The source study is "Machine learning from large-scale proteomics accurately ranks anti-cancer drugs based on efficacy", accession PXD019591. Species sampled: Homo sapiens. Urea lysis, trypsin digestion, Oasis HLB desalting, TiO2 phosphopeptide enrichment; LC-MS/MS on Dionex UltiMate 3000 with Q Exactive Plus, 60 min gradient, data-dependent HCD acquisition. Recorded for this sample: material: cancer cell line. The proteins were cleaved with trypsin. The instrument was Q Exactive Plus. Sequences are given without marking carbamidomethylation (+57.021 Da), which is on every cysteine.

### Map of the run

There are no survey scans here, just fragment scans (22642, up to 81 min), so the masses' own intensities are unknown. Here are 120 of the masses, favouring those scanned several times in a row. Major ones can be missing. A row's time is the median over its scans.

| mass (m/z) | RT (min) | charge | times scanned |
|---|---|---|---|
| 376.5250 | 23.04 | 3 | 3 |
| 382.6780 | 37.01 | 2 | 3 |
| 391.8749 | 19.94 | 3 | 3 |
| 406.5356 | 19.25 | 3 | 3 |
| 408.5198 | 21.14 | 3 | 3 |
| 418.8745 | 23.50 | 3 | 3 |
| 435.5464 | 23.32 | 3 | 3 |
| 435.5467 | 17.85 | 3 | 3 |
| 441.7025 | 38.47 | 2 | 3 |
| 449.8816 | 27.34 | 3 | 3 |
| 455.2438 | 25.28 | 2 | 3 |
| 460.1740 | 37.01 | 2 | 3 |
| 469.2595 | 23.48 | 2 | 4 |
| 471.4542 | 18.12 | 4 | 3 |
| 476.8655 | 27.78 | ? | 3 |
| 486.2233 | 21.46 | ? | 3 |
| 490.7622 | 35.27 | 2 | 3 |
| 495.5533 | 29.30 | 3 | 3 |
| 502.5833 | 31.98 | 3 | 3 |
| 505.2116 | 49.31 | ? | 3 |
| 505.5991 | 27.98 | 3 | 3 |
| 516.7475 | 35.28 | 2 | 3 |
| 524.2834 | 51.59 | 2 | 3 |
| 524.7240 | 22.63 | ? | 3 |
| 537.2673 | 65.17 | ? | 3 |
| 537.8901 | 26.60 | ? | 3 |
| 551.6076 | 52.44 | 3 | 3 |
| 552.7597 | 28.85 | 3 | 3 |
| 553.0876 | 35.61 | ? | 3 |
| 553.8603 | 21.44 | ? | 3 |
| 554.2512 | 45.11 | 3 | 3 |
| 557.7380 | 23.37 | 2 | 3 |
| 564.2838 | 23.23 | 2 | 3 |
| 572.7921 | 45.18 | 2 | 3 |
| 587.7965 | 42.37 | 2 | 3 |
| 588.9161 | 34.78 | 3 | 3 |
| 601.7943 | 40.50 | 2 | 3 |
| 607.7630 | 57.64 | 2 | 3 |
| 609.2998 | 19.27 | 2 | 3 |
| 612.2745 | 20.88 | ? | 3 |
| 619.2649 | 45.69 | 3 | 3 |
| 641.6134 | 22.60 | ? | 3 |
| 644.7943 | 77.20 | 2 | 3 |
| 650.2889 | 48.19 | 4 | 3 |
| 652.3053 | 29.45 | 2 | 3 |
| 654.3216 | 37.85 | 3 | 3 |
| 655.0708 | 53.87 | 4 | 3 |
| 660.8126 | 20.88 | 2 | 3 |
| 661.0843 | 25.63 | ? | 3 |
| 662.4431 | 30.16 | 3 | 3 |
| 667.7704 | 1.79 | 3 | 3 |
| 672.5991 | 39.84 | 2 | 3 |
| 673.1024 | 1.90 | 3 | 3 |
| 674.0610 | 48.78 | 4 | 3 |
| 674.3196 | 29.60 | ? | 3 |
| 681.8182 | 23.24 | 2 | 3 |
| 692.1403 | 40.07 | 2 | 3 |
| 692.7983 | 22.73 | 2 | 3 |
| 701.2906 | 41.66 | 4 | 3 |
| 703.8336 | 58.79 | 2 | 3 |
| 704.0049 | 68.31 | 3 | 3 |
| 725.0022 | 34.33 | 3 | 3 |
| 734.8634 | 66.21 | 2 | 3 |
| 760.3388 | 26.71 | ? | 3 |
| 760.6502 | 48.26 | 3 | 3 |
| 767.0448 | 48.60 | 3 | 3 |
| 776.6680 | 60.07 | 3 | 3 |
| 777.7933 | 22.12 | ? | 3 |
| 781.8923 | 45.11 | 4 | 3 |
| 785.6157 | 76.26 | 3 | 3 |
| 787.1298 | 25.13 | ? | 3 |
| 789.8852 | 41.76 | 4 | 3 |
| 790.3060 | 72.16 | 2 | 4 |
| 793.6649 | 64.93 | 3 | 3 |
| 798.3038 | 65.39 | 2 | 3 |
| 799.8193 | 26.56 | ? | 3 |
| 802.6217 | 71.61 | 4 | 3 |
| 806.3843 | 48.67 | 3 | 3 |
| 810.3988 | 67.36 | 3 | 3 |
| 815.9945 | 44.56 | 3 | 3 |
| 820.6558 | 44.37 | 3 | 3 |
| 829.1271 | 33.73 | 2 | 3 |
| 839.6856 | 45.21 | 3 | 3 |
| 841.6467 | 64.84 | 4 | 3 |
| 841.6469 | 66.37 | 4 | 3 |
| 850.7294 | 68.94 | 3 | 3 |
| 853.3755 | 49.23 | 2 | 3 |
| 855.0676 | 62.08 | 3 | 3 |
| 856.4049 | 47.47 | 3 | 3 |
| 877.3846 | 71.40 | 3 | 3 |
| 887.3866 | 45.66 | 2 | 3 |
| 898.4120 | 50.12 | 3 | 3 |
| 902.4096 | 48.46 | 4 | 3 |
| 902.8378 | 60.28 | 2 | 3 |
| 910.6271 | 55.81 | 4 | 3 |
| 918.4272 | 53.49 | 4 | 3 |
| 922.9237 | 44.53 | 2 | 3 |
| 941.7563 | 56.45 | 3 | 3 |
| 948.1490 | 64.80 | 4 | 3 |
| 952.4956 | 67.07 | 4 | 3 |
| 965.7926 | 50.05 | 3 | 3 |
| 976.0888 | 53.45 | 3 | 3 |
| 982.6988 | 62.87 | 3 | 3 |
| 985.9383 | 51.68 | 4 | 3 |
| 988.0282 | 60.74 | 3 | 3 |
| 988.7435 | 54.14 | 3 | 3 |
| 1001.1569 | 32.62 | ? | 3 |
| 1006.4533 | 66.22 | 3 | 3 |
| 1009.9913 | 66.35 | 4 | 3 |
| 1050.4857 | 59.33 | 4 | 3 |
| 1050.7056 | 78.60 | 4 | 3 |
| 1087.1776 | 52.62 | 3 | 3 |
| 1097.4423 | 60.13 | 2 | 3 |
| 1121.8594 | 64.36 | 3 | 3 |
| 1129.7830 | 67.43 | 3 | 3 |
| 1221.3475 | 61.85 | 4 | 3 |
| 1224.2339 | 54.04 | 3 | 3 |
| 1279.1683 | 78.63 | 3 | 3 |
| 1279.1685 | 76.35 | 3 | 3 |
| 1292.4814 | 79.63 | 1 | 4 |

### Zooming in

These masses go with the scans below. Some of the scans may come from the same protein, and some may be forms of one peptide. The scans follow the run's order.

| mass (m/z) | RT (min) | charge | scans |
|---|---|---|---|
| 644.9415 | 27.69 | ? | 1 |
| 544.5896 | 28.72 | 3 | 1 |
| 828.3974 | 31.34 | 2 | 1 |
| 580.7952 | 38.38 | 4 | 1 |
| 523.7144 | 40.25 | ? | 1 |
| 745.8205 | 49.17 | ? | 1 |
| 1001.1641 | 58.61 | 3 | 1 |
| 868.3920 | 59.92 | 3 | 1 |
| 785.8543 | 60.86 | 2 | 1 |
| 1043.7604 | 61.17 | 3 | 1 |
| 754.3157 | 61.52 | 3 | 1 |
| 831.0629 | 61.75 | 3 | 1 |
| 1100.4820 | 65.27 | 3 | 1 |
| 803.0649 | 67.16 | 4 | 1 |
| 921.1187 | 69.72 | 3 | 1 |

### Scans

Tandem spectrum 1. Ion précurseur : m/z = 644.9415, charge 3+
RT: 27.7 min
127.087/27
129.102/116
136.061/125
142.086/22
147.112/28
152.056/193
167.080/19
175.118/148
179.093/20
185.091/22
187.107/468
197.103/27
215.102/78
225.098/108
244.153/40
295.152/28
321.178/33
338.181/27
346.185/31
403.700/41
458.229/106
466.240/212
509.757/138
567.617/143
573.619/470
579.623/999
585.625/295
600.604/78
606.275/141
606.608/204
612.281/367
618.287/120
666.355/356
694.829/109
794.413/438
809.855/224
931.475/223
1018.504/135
Identified fragments:
175.118  y1 +R
338.181  y2 +Y
666.355  y5 +SQI
794.413  y6 +Q
931.475  y7 +H
466.240  y7++
1018.504  y8 +S
509.757  y8++
612.281  precursor-H3PO4+++
Likeliest peptide: RS[Phospho]SLS[Phospho]SHSHQSQIYR (confidence 25%); or RSS[Phospho]LS[Phospho]SHSHQSQIYR (confidence 20%); or RS[Phospho]S[Phospho]LSSHSHQSQIYR (confidence 10%); or RS[Phospho]SLSS[Phospho]HSHQSQIYR (confidence 10%)
Too few site-determining ions to place the modification firmly.
Source protein: Protein transport protein Sec16A (SEC16A, O15027), if the peptide is right

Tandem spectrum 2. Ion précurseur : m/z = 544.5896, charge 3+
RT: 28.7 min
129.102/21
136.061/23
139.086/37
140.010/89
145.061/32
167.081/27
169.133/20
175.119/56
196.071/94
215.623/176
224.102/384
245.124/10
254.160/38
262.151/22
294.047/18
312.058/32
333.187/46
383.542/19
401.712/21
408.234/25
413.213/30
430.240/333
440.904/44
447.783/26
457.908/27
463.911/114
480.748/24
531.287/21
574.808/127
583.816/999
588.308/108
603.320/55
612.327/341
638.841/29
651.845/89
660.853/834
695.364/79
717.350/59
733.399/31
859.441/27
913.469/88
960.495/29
Identified fragments:
175.119  y1 +R
262.151  y2 +S
333.187  y3 +A
430.240  y4 +P
215.623  y4++
531.287  y5 +T
588.308  y6 +G
717.350  y7 +E
913.469  y9 +PV
583.816  y11++ +PR
612.327  y12++ +G
660.853  y13++ +P
440.904  y13+++
145.061  b2 +GS
312.058  b3 +S[Phospho]
245.124  y2-NH3
413.213  y4-NH3
574.808  y11-H2O++
603.320  y12-H2O++
651.845  y13-H2O++
695.364  y14-H3PO4++
294.047  b3-H2O
254.160  internal-PR
408.234  internal-PGPR
Likeliest peptide: GSS[Phospho]PGPRPVEGTPASR (confidence 99%)
Source protein: Chromatin assembly factor 1 subunit B (CHAF1B, Q13112)

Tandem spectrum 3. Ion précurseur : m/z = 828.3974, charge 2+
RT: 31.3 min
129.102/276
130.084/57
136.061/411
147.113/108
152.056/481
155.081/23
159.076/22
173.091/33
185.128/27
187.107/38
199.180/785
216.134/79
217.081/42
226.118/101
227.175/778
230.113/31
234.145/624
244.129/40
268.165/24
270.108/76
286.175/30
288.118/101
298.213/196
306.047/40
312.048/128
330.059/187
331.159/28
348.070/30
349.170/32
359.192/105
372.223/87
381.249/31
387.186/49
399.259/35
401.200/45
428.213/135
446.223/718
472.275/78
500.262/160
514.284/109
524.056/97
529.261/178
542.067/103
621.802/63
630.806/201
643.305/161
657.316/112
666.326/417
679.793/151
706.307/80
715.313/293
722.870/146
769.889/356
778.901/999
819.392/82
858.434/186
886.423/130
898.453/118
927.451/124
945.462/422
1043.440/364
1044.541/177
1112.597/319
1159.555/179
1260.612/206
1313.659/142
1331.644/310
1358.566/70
Identified fragments:
147.113  y1 +K
234.145  y2 +S
349.170  y3 +D
446.223  y4 +P
1043.440  y9
679.793  y12++ +TDV
715.313  y13++ +A
227.175  b2 +IL
298.213  b3 +A
399.259  b4 +T
514.284  b5 +D
129.102  y1-H2O
130.084  y1-NH3
216.134  y2-H2O
331.159  y3-H2O
428.213  y4-H2O
529.261  y5-H3PO4
643.305  y6-H3PO4
858.434  y8-H3PO4
945.462  y9-H3PO4
1159.555  y11-H3PO4
1260.612  y12-H3PO4
630.806  y12-H3PO4++
1331.644  y13-H3PO4
666.326  y13-H3PO4++
706.307  y13-H2O++
722.870  y14-H3PO4++
381.249  b4-H2O
1112.597  b11-H3PO4
199.180  a2
819.392  precursor-H2O++
155.081  internal-AT-H2O
173.091  internal-AT
185.128  internal-LA
187.107  internal-VS
217.081  internal-TD
268.165  internal-LAT-H2O
270.108  internal-ATD-H2O
286.175  internal-LAT
288.118  internal-ATD
387.186  internal-ATDV
401.200  internal-LATD
Likeliest peptide: ILATDVSSKNT[Phospho]PDSK (confidence 99%)
Source protein: Centromere protein C (CENPC, Q03188)

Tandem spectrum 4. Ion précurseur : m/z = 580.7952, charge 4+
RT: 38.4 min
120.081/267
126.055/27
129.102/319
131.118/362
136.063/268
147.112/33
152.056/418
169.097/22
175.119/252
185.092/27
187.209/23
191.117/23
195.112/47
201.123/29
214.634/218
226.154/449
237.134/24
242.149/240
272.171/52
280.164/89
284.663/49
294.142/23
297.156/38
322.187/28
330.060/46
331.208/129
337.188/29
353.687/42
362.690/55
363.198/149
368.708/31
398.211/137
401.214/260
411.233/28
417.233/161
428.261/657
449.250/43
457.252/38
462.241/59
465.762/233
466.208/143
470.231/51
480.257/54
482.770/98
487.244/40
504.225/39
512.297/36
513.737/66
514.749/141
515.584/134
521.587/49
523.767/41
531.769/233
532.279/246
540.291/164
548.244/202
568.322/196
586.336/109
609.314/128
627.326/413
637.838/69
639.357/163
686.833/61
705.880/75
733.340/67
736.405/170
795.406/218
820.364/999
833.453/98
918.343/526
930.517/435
Identified fragments:
175.119  y1 +R
331.208  y3 +GV
428.261  y4 +P
214.634  y4++
514.749  y10++
540.291  b5
627.326  b6 +S
362.690  b7++ +P
795.406  b8 +A
398.211  b8++
462.241  b9++ +Q
411.233  y4-NH3
568.322  y6-H3PO4
284.663  y6-H3PO4++
639.357  y7-H3PO4
736.405  y8-H3PO4
368.708  y8-H3PO4++
833.453  y9-H3PO4
417.233  y9-H3PO4++
930.517  y10-H3PO4
465.762  y10-H3PO4++
609.314  b6-H2O
353.687  b7-H2O++
637.838  b13-H2O++
191.117  a2
512.297  a5
169.097  internal-PA
185.092  internal-SP
195.112  internal-PP
201.123  internal-IS
226.154  internal-PK
297.156  internal-PAQ
322.187  internal-AHI
337.188  internal-PPAA
120.081  imm. F
Likeliest peptide: FAAHISPAQGSPKPPPAAS[Phospho]PGVR (confidence 99%)
Source protein: Transcription factor EB (TFEB, P19484)

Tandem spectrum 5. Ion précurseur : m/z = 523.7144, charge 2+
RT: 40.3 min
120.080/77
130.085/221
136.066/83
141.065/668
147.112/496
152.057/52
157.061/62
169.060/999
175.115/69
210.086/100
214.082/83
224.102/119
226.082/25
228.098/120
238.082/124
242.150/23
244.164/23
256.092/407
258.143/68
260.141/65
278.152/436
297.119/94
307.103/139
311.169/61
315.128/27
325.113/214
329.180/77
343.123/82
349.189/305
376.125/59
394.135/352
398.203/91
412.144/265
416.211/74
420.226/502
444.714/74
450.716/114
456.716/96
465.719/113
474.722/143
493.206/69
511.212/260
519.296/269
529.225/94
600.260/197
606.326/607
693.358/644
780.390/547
Identified fragments:
147.112  y1 +K
278.152  y2 +M
349.189  y3 +A
420.226  y4 +A
519.296  y5 +V
606.326  y6 +S
693.358  y7 +S
780.390  y8 +S
130.085  y1-NH3
260.141  y2-H2O
169.060  b2-H3PO4
256.092  b3-H3PO4
343.123  b4-H3PO4
529.225  b6-H3PO4
600.260  b7-H3PO4
474.722  precursor-H3PO4++
242.150  internal-VAA
258.143  internal-SVA
329.180  internal-SVAA
Likeliest peptide: [Acetyl]-S[Phospho]GSSSVAAMK (confidence 95%)
Source protein: Guanine nucleotide-binding protein G(I)/G(S)/G(O) subunit gamma-5 (GNG5, P63218)

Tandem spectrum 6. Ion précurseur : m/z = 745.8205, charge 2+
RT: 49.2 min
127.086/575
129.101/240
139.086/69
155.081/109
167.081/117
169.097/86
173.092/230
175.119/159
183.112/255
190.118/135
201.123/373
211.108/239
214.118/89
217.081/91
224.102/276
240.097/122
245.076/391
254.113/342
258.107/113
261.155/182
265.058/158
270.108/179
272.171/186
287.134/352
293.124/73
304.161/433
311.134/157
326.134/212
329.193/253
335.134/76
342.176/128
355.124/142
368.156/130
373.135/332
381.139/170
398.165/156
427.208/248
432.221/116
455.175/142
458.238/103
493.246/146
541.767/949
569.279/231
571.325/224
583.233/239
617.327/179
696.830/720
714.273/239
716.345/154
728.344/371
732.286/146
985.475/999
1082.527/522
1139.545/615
Identified fragments:
175.119  y1 +R
272.171  y2 +P
329.193  y3 +G
458.238  y4 +E
571.325  y5 +L
985.475  y9
493.246  y9++
1082.527  y10 +P
541.767  y10++
1139.545  y11 +G
265.058  b2 +S[Phospho]P
167.081  b2-H3PO4
254.113  b3-H3PO4
311.134  b4-H3PO4
696.830  precursor-H3PO4++
127.086  internal-GP-CO
155.081  internal-GP
169.097  internal-PA
Likeliest peptide: S[Phospho]PSGPPAMDLEGPR (confidence 99%)
Source protein: Amyloid-beta A4 precursor protein-binding family A member 3 (APBA3, O96018)

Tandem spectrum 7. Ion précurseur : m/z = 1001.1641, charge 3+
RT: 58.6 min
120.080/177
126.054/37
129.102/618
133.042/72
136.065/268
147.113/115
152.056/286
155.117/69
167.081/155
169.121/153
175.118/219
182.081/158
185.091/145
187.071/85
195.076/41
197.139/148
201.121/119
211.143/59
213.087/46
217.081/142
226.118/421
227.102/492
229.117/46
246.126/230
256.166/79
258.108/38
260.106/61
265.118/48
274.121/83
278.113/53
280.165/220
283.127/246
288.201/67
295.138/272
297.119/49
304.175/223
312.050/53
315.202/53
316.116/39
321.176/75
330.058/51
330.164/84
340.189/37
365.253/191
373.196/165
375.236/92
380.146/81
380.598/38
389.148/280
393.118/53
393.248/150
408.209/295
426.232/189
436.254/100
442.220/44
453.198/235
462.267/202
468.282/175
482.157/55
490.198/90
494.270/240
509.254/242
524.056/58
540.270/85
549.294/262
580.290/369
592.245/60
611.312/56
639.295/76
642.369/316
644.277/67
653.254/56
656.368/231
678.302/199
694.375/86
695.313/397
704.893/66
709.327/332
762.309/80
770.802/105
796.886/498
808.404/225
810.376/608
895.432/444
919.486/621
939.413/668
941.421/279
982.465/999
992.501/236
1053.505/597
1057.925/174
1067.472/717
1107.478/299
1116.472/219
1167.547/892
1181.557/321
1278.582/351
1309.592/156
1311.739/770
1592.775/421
Identified fragments:
147.113  y1 +K
321.176  y3 +SS
408.209  y4 +S
509.254  y5 +T
580.290  y6 +A
695.313  y7 +D
808.404  y8 +L
895.432  y9 +S
982.465  y10 +S
1053.505  y11 +A
1167.547  y12 +N
1592.775  y16
796.886  y16++
468.282  b4
694.375  b6 +PE
919.486  b8 +PQ
129.102  y1-H2O
246.126  y5-H2O++
1278.582  y13-NH3
639.295  y13-H2O++
1311.739  b12-H3PO4
656.368  b12-H3PO4++
704.893  b13-H3PO4++
426.232  internal-PSLQ
436.254  internal-PQPL
453.198  internal-PEPE
611.312  internal-PSLQNA
Likeliest peptide: KLPEPEPQPLS[Phospho]LPSLQNASSLDATSSSK (confidence 99%)
Source protein: DENN domain-containing protein 1C (DENND1C, Q8IV53)

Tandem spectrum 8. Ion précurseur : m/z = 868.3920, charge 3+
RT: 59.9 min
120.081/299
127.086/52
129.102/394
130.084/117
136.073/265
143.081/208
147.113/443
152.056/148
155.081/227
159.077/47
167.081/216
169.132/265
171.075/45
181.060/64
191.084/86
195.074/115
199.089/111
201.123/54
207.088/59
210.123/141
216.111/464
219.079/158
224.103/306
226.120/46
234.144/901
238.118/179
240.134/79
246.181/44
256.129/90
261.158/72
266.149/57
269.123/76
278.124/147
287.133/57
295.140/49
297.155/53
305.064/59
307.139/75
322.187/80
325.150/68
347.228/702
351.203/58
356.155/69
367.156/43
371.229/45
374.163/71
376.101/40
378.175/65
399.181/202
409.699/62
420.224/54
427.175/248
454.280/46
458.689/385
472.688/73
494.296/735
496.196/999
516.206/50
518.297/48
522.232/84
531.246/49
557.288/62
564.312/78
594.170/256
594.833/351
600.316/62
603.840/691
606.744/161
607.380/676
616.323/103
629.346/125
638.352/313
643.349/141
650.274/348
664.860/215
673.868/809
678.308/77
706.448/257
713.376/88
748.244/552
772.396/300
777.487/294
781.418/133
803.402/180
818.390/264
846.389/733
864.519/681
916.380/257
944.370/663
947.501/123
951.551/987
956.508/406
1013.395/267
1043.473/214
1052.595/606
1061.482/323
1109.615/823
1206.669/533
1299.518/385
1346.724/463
Identified fragments:
147.113  y1 +K
234.144  y2 +S
347.228  y3 +L
494.296  y4 +F
607.380  y5 +L
706.448  y6 +V
777.487  y7 +A
864.519  y8 +S
951.551  y9 +S
1052.595  y10 +T
1109.615  y11 +G
1206.669  y12 +P
603.840  y12++
219.079  b2 +SM
427.175  b4 +AH
594.170  b5 +S[Phospho]
748.244  b7 +PG
944.370  b9 +PV
472.688  b9++
516.206  b10++ +S
129.102  y1-H2O
130.084  y1-NH3
594.833  y12-H2O++
638.352  y13-H3PO4++
1346.724  y14-H3PO4
673.868  y14-H3PO4++
781.418  y16-H3PO4++
956.508  y20-H3PO4++
496.196  b5-H3PO4
650.274  b7-H3PO4
374.163  b8-H3PO4++
846.389  b9-H3PO4
1013.395  b10-H2O
1061.482  b11-H3PO4
531.246  b11-H3PO4++
606.744  b12-H2O++
1299.518  b13-H3PO4
191.084  a2
399.181  a4
127.086  internal-PG-CO
155.081  internal-PG
159.077  internal-GT
201.123  internal-LS
238.118  internal-PGT-H2O
256.129  internal-PGT
261.158  internal-LF
269.123  internal-SQA-H2O
287.133  internal-SQA
305.064  internal-HS[Phospho]
351.203  internal-PGPV
371.229  internal-SAVL
376.101  internal-AHS[Phospho]
120.081  imm. F
Likeliest peptide: SMAHS[Phospho]PGPVSQAS[Phospho]PGTSSAVLFLSK (confidence 99%)
Source protein: [F-actin]-monooxygenase MICAL1 (MICAL1, Q8TDZ2)

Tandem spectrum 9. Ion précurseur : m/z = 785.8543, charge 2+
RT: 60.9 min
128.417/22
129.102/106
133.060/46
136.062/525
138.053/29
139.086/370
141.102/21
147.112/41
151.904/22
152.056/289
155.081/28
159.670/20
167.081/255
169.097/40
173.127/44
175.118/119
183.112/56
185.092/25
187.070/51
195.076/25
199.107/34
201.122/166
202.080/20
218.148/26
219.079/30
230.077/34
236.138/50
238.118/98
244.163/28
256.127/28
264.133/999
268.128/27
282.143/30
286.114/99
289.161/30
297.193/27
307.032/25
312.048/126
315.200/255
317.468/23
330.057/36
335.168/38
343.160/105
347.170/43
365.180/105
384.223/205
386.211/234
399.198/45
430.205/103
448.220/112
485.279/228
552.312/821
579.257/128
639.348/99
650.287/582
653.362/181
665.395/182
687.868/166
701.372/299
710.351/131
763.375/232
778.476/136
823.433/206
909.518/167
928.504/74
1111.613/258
Identified fragments:
147.112  y1 +K
218.148  y2 +A
315.200  y3 +P
650.287  y6 +PAS[Phospho]
763.375  y7 +L
129.102  y1-H2O
201.122  y2-NH3
384.223  y4-H3PO4
552.312  y6-H3PO4
665.395  y7-H3PO4
778.476  y8-H3PO4
909.518  y9-H3PO4
1111.613  y11-H3PO4
653.362  y13-H3PO4++
167.081  b2-H3PO4
264.133  b3-H3PO4
365.180  b4-H3PO4
710.351  b7-H3PO4
823.433  b8-H3PO4
141.102  internal-PA-CO
169.097  internal-PA
199.107  internal-PT
Likeliest peptide: S[Phospho]PPTTMLLPAS[Phospho]PAK (confidence 99%)
Source protein: HMG domain-containing protein 4 (HMGXB4, Q9UGU5)

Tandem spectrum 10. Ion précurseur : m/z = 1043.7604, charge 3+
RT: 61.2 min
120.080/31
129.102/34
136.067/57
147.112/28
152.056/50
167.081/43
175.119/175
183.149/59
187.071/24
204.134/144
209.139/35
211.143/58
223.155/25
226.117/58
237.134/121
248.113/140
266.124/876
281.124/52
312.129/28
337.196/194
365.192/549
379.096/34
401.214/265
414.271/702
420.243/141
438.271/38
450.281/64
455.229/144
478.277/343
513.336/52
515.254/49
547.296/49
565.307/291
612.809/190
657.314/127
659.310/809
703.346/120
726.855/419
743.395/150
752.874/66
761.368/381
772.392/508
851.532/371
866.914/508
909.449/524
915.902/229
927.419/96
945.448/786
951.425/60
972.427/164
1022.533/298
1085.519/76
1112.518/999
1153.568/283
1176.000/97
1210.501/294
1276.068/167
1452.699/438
Identified fragments:
175.119  y1 +R
401.214  y3 +PE
515.254  y4 +N
659.310  y6 +GS
772.392  y7 +I
909.449  y8 +H
455.229  y8++
1022.533  y9 +L
1153.568  y10 +M
612.809  y11++ +A
1452.699  y13 +PM
726.855  y13++
915.902  y16++ +PNS[Phospho]
951.425  y17++ +A
266.124  b3 +AGH
365.192  b4 +V
478.277  b5 +L
565.307  b6 +S
761.368  y14-H3PO4++
866.914  y16-H3PO4++
248.113  b3-H2O
547.296  b6-H2O
337.196  a4
450.281  a5
209.139  internal-HV-CO
237.134  internal-HV
Likeliest peptide: AGHVLSSS[Phospho]AGNS[Phospho]APNS[Phospho]PMAMLHIGSNPER (confidence 35%); or AGHVLSS[Phospho]SAGNS[Phospho]APNS[Phospho]PMAMLHIGSNPER (confidence 30%); or AGHVLSS[Phospho]S[Phospho]AGNSAPNS[Phospho]PMAMLHIGSNPER (confidence 25%)
Too few site-determining ions to place the modification firmly.
Source protein: Transcription factor EB (TFEB, P19484)

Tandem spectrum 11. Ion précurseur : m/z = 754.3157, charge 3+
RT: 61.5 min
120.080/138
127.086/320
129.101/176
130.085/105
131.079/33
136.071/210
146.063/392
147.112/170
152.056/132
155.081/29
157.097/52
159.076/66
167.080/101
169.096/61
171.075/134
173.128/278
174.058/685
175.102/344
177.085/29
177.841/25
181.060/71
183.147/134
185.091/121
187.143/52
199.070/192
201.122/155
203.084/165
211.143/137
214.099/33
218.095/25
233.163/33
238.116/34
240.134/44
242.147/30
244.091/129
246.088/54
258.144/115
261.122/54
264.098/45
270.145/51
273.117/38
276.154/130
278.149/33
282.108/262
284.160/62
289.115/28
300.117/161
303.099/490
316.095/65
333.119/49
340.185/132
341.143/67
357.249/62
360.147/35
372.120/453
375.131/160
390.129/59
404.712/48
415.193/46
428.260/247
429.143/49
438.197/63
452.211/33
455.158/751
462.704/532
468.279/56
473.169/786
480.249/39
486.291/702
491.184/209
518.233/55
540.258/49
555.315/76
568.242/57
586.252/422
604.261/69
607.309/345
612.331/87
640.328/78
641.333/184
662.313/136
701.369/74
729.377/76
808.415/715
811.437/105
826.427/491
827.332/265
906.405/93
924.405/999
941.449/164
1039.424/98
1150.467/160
Identified fragments:
147.112  y1 +K
276.154  y2 +E
486.291  y4 +PL
924.405  y8
462.704  y8++
1039.424  y9 +D
174.058  b1 +[Acetyl]-M
303.099  b2 +E
390.129  b3 +S
491.184  b4 +T
604.261  b5 +L
129.101  y1-H2O
130.085  y1-NH3
258.144  y2-H2O
468.279  y4-H2O
555.315  y5-H3PO4
729.377  y7-H3PO4
826.427  y8-H3PO4
941.449  y9-H3PO4
1150.467  y10-NH3
372.120  b3-H2O
473.169  b4-H2O
586.252  b5-H2O
146.063  a1
157.097  internal-PS-CO
159.076  internal-SA
167.080  internal-PS-H2O
173.128  internal-LS-CO
183.147  internal-PL-CO
185.091  internal-PS
201.122  internal-LS
211.143  internal-PL
218.095  internal-NM-CO
244.091  internal-QD
246.088  internal-NM
273.117  internal-ASN
282.108  internal-DPS-H2O
300.117  internal-DPS
333.119  internal-SNM
340.185  internal-PLE
341.143  internal-QDP
360.147  internal-SASN
375.131  internal-MQD
Likeliest peptide: [Acetyl]-MESTLSASNMQDPSSS[Phospho]PLEK (confidence 90%); or [Acetyl]-MESTLSASNMQDPSS[Phospho]SPLEK (confidence 5%)
Too few site-determining ions to place the modification firmly.
Source protein: Scm-like with four MBT domains protein 2 (SFMBT2, Q5VUG0)

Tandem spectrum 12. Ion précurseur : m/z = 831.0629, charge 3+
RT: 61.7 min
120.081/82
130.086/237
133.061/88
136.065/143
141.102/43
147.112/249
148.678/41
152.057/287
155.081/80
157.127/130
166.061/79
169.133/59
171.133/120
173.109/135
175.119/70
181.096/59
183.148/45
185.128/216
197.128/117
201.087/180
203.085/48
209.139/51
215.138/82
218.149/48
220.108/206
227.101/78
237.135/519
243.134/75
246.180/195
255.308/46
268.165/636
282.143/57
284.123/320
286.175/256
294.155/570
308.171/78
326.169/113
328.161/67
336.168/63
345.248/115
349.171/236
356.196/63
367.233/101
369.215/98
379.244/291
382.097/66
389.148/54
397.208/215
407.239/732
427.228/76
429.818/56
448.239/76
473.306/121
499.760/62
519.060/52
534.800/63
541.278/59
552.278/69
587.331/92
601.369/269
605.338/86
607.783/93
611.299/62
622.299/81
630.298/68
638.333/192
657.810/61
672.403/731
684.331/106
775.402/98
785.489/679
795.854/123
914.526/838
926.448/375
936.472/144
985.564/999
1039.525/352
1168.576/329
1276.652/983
Identified fragments:
147.112  y1 +K
246.180  y2 +V
345.248  y3 +V
473.306  y4 +Q
601.369  y5 +Q
672.403  y6 +A
785.489  y7 +L
914.526  y8 +E
985.564  y9 +A
237.135  b2 +VH
294.155  b3 +G
407.239  b4 +L
605.338  b6 +PT
130.086  y1-NH3
587.331  b6-H2O
775.402  b8-H3PO4
209.139  a2
379.244  a4
185.128  internal-LA
201.087  internal-AE
203.085  internal-MA
215.138  internal-EL-CO
243.134  internal-EL
268.165  internal-GLP
308.171  internal-HGL
328.161  internal-AQQ
389.148  internal-PSGM[Oxidation]
427.228  internal-AQQV
Likeliest peptide: VHGLPTTS[Phospho]PSGM[Oxidation]NMAELAQQVVK (confidence 50%); or VHGLPTTSPS[Phospho]GMNM[Oxidation]AELAQQVVK (confidence 15%); or VHGLPTT[Phospho]SPSGM[Oxidation]NMAELAQQVVK (confidence 15%); or VHGLPTTSPS[Phospho]GM[Oxidation]NMAELAQQVVK (confidence 15%)
Too few site-determining ions to place the modification firmly.
Source protein: Transcription factor EB (TFEB, P19484)

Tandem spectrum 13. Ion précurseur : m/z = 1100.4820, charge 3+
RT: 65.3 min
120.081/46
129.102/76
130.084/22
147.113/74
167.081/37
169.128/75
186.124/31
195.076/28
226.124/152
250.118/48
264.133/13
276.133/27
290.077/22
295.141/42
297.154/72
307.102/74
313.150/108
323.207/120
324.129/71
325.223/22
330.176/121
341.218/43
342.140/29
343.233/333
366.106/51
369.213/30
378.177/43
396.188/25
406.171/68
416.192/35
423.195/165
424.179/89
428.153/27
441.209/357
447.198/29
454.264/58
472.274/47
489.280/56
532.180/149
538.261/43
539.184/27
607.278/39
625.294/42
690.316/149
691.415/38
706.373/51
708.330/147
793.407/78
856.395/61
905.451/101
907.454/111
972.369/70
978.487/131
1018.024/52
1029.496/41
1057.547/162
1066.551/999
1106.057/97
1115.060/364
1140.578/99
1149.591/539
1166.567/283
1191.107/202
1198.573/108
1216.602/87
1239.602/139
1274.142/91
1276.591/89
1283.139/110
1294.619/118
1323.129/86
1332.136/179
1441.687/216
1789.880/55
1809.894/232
Identified fragments:
147.113  y1 +K
343.233  y3 +PV
472.274  y4 +E
706.373  y6 +SF
793.407  y7 +S
907.454  y8 +N
978.487  y9 +A
1166.567  y11 +TS
1294.619  y12 +Q
1441.687  y13 +F
1809.894  y17
905.451  y17++
1018.024  y19++ +PK
1066.551  y20++ +P
1198.573  y22++ +PS[Phospho]
539.184  b5
129.102  y1-H2O
130.084  y1-NH3
325.223  y3-H2O
454.264  y4-H2O
1057.547  y20-H2O++
1149.591  y22-H3PO4++
1332.136  y25-H3PO4++
313.150  b4-H3PO4
441.209  b5-H3PO4
538.261  b6-H3PO4
625.294  b7-H3PO4
276.133  internal-FQ
323.207  internal-PPK
366.106  internal-PST[Phospho]
369.213  internal-PTGI
120.081  imm. F
Likeliest peptide: GSVS[Phospho]QPST[Phospho]PS[Phospho]PPKPTGIFQTSANSSFEPVK (confidence 50%); or GS[Phospho]VSQPST[Phospho]PS[Phospho]PPKPTGIFQTSANSSFEPVK (confidence 35%); or GSVS[Phospho]QPS[Phospho]TPS[Phospho]PPKPTGIFQTSANSSFEPVK (confidence 10%); or GS[Phospho]VSQPS[Phospho]TPS[Phospho]PPKPTGIFQTSANSSFEPVK (confidence 5%)
Too few site-determining ions to place the modification firmly.
Source protein: Protein transport protein Sec16A (SEC16A, O15027)

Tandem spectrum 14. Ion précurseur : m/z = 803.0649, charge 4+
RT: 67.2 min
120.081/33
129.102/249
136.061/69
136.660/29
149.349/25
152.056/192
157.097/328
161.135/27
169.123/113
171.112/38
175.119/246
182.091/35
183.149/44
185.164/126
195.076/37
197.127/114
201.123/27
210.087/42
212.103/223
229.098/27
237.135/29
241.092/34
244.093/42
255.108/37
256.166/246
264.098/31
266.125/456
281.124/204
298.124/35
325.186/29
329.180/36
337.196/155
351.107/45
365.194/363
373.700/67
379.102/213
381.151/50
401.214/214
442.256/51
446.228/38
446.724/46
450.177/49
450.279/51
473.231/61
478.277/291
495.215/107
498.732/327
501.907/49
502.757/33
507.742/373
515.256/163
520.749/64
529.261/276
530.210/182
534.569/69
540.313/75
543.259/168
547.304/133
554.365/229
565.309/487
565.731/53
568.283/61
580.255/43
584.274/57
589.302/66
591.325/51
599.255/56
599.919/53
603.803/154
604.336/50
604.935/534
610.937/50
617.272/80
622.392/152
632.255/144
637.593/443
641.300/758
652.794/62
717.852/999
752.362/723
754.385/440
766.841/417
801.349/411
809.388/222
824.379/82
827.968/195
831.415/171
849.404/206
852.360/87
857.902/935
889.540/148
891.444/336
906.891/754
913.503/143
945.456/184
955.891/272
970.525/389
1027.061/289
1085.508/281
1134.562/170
Identified fragments:
175.119  y1 +R
401.214  y3 +PE
515.256  y4 +N
852.360  y7 +IGS[Phospho]
495.215  y8++ +H
617.272  y10++ +ML
652.794  y11++ +A
766.841  y13++ +PM
955.891  y16++ +PNS[Phospho]
637.593  y16+++
266.125  b3 +AGH
365.194  b4 +V
478.277  b5 +L
565.309  b6 +S
584.274  y5-H3PO4
641.300  y6-H3PO4
754.385  y7-H3PO4
891.444  y8-H3PO4
446.228  y8-H3PO4++
568.283  y10-H3PO4++
603.803  y11-H3PO4++
717.852  y13-H3PO4++
801.349  y14-H3PO4++
906.891  y16-H3PO4++
565.731  b12-H3PO4++
337.196  a4
450.279  a5
171.112  internal-IG
201.123  internal-LS
212.103  internal-PN
229.098  internal-PM
237.135  internal-HV
379.102  internal-PNS[Phospho]
Likeliest peptide: AGHVLSSS[Phospho]AGNS[Phospho]APNS[Phospho]PMAMLHIGS[Phospho]NPER (confidence 35%); or AGHVLSS[Phospho]SAGNS[Phospho]APNS[Phospho]PMAMLHIGS[Phospho]NPER (confidence 20%); or AGHVLSS[Phospho]S[Phospho]AGNSAPNS[Phospho]PMAMLHIGS[Phospho]NPER (confidence 20%); or AGHVLS[Phospho]SS[Phospho]AGNSAPNS[Phospho]PMAMLHIGS[Phospho]NPER (confidence 5%)
Too few site-determining ions to place the modification firmly.
Source protein: Transcription factor EB (TFEB, P19484)

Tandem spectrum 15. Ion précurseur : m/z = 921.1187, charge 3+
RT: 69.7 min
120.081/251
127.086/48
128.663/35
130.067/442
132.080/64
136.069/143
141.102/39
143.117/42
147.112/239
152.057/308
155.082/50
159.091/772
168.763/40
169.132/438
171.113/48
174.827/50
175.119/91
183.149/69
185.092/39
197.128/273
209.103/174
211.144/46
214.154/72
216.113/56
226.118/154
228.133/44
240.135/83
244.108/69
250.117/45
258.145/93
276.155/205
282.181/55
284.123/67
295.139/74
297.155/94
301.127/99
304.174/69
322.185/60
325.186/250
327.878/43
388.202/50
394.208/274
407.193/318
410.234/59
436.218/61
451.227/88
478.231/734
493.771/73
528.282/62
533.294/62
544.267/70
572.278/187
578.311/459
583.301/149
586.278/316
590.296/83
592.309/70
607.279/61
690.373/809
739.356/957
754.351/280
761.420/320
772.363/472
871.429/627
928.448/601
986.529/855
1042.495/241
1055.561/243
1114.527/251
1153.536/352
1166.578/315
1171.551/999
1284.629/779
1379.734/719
Identified fragments:
147.112  y1 +K
276.155  y2 +E
407.193  y3 +M
478.231  y4 +A
690.373  y6 +LV
761.420  y7 +A
986.529  y9 +PQ
493.771  y9++
1153.536  y10 +S[Phospho]
739.356  y13++ +PVQ
209.103  b2 +HA
322.185  b3 +L
451.227  b4 +E
226.118  b4++
772.363  b7 +SSF
871.429  b8 +V
436.218  b8++
928.448  b9 +G
1114.527  b10 +W
1171.551  b11 +G
586.278  b11++
1284.629  b12 +L
258.145  y2-H2O
130.067  y2-NH3++
1055.561  y10-H3PO4
528.282  y10-H3PO4++
592.309  y11-H3PO4++
1379.734  y13-H3PO4
304.174  b3-H2O
607.279  b6-H2O
754.351  b7-H2O
143.117  internal-GL-CO
169.132  internal-PV-CO
171.113  internal-GL
183.149  internal-LP-CO
197.128  internal-PV
211.144  internal-LP
216.113  internal-GW-CO
228.133  internal-VQ
244.108  internal-GW
297.155  internal-PQA
301.127  internal-GWG
325.186  internal-PVQ
120.081  imm. F
159.091  imm. W
Likeliest peptide: HALESSFVGWGLPVQS[Phospho]PQALVAMEK (confidence 99%)
Source protein: [F-actin]-monooxygenase MICAL1 (MICAL1, Q8TDZ2)

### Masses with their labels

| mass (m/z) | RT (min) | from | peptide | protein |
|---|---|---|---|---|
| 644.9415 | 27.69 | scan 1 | RS[Phospho]SLS[Phospho]SHSHQSQIYR (only a guess) | SEC16A, if the peptide is right |
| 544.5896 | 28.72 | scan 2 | GSS[Phospho]PGPRPVEGTPASR | CHAF1B |
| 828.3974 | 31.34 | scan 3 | ILATDVSSKNT[Phospho]PDSK | CENPC |
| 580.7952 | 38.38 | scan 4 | FAAHISPAQGSPKPPPAAS[Phospho]PGVR | TFEB |
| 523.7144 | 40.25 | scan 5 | [Acetyl]-S[Phospho]GSSSVAAMK | GNG5 |
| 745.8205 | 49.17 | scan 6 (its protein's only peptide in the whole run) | S[Phospho]PSGPPAMDLEGPR | APBA3 (rests on one peptide) |
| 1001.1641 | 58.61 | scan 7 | KLPEPEPQPLS[Phospho]LPSLQNASSLDATSSSK | DENND1C |
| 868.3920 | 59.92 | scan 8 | SMAHS[Phospho]PGPVSQAS[Phospho]PGTSSAVLFLSK | MICAL1 |
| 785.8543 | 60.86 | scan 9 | S[Phospho]PPTTMLLPAS[Phospho]PAK | HMGXB4 |
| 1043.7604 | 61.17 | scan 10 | AGHVLSSS[Phospho]AGNS[Phospho]APNS[Phospho]PMAMLHIGSNPER (site uncertain) | TFEB |
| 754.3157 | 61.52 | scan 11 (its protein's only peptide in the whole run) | [Acetyl]-MESTLSASNMQDPSSS[Phospho]PLEK (site uncertain) | SFMBT2 (rests on one peptide) |
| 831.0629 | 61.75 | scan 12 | VHGLPTTS[Phospho]PSGM[Oxidation]NMAELAQQVVK (site uncertain) | TFEB |
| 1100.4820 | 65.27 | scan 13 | GSVS[Phospho]QPST[Phospho]PS[Phospho]PPKPTGIFQTSANSSFEPVK (site uncertain) | SEC16A |
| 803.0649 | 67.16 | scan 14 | AGHVLSSS[Phospho]AGNS[Phospho]APNS[Phospho]PMAMLHIGS[Phospho]NPER (site uncertain) | TFEB |
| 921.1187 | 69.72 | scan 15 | HALESSFVGWGLPVQS[Phospho]PQALVAMEK | MICAL1 |

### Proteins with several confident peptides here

- Scans 4, 10, 12 and 14: 3 peptides of Transcription factor EB (TFEB, P19484). These scans cover residues 104-155 and 325-347 of its 476 residues.
- Scans 8 and 15: 2 peptides of [F-actin]-monooxygenase MICAL1 (MICAL1, Q8TDZ2). These scans cover residues 613-637 and 843-867 of its 1067 residues.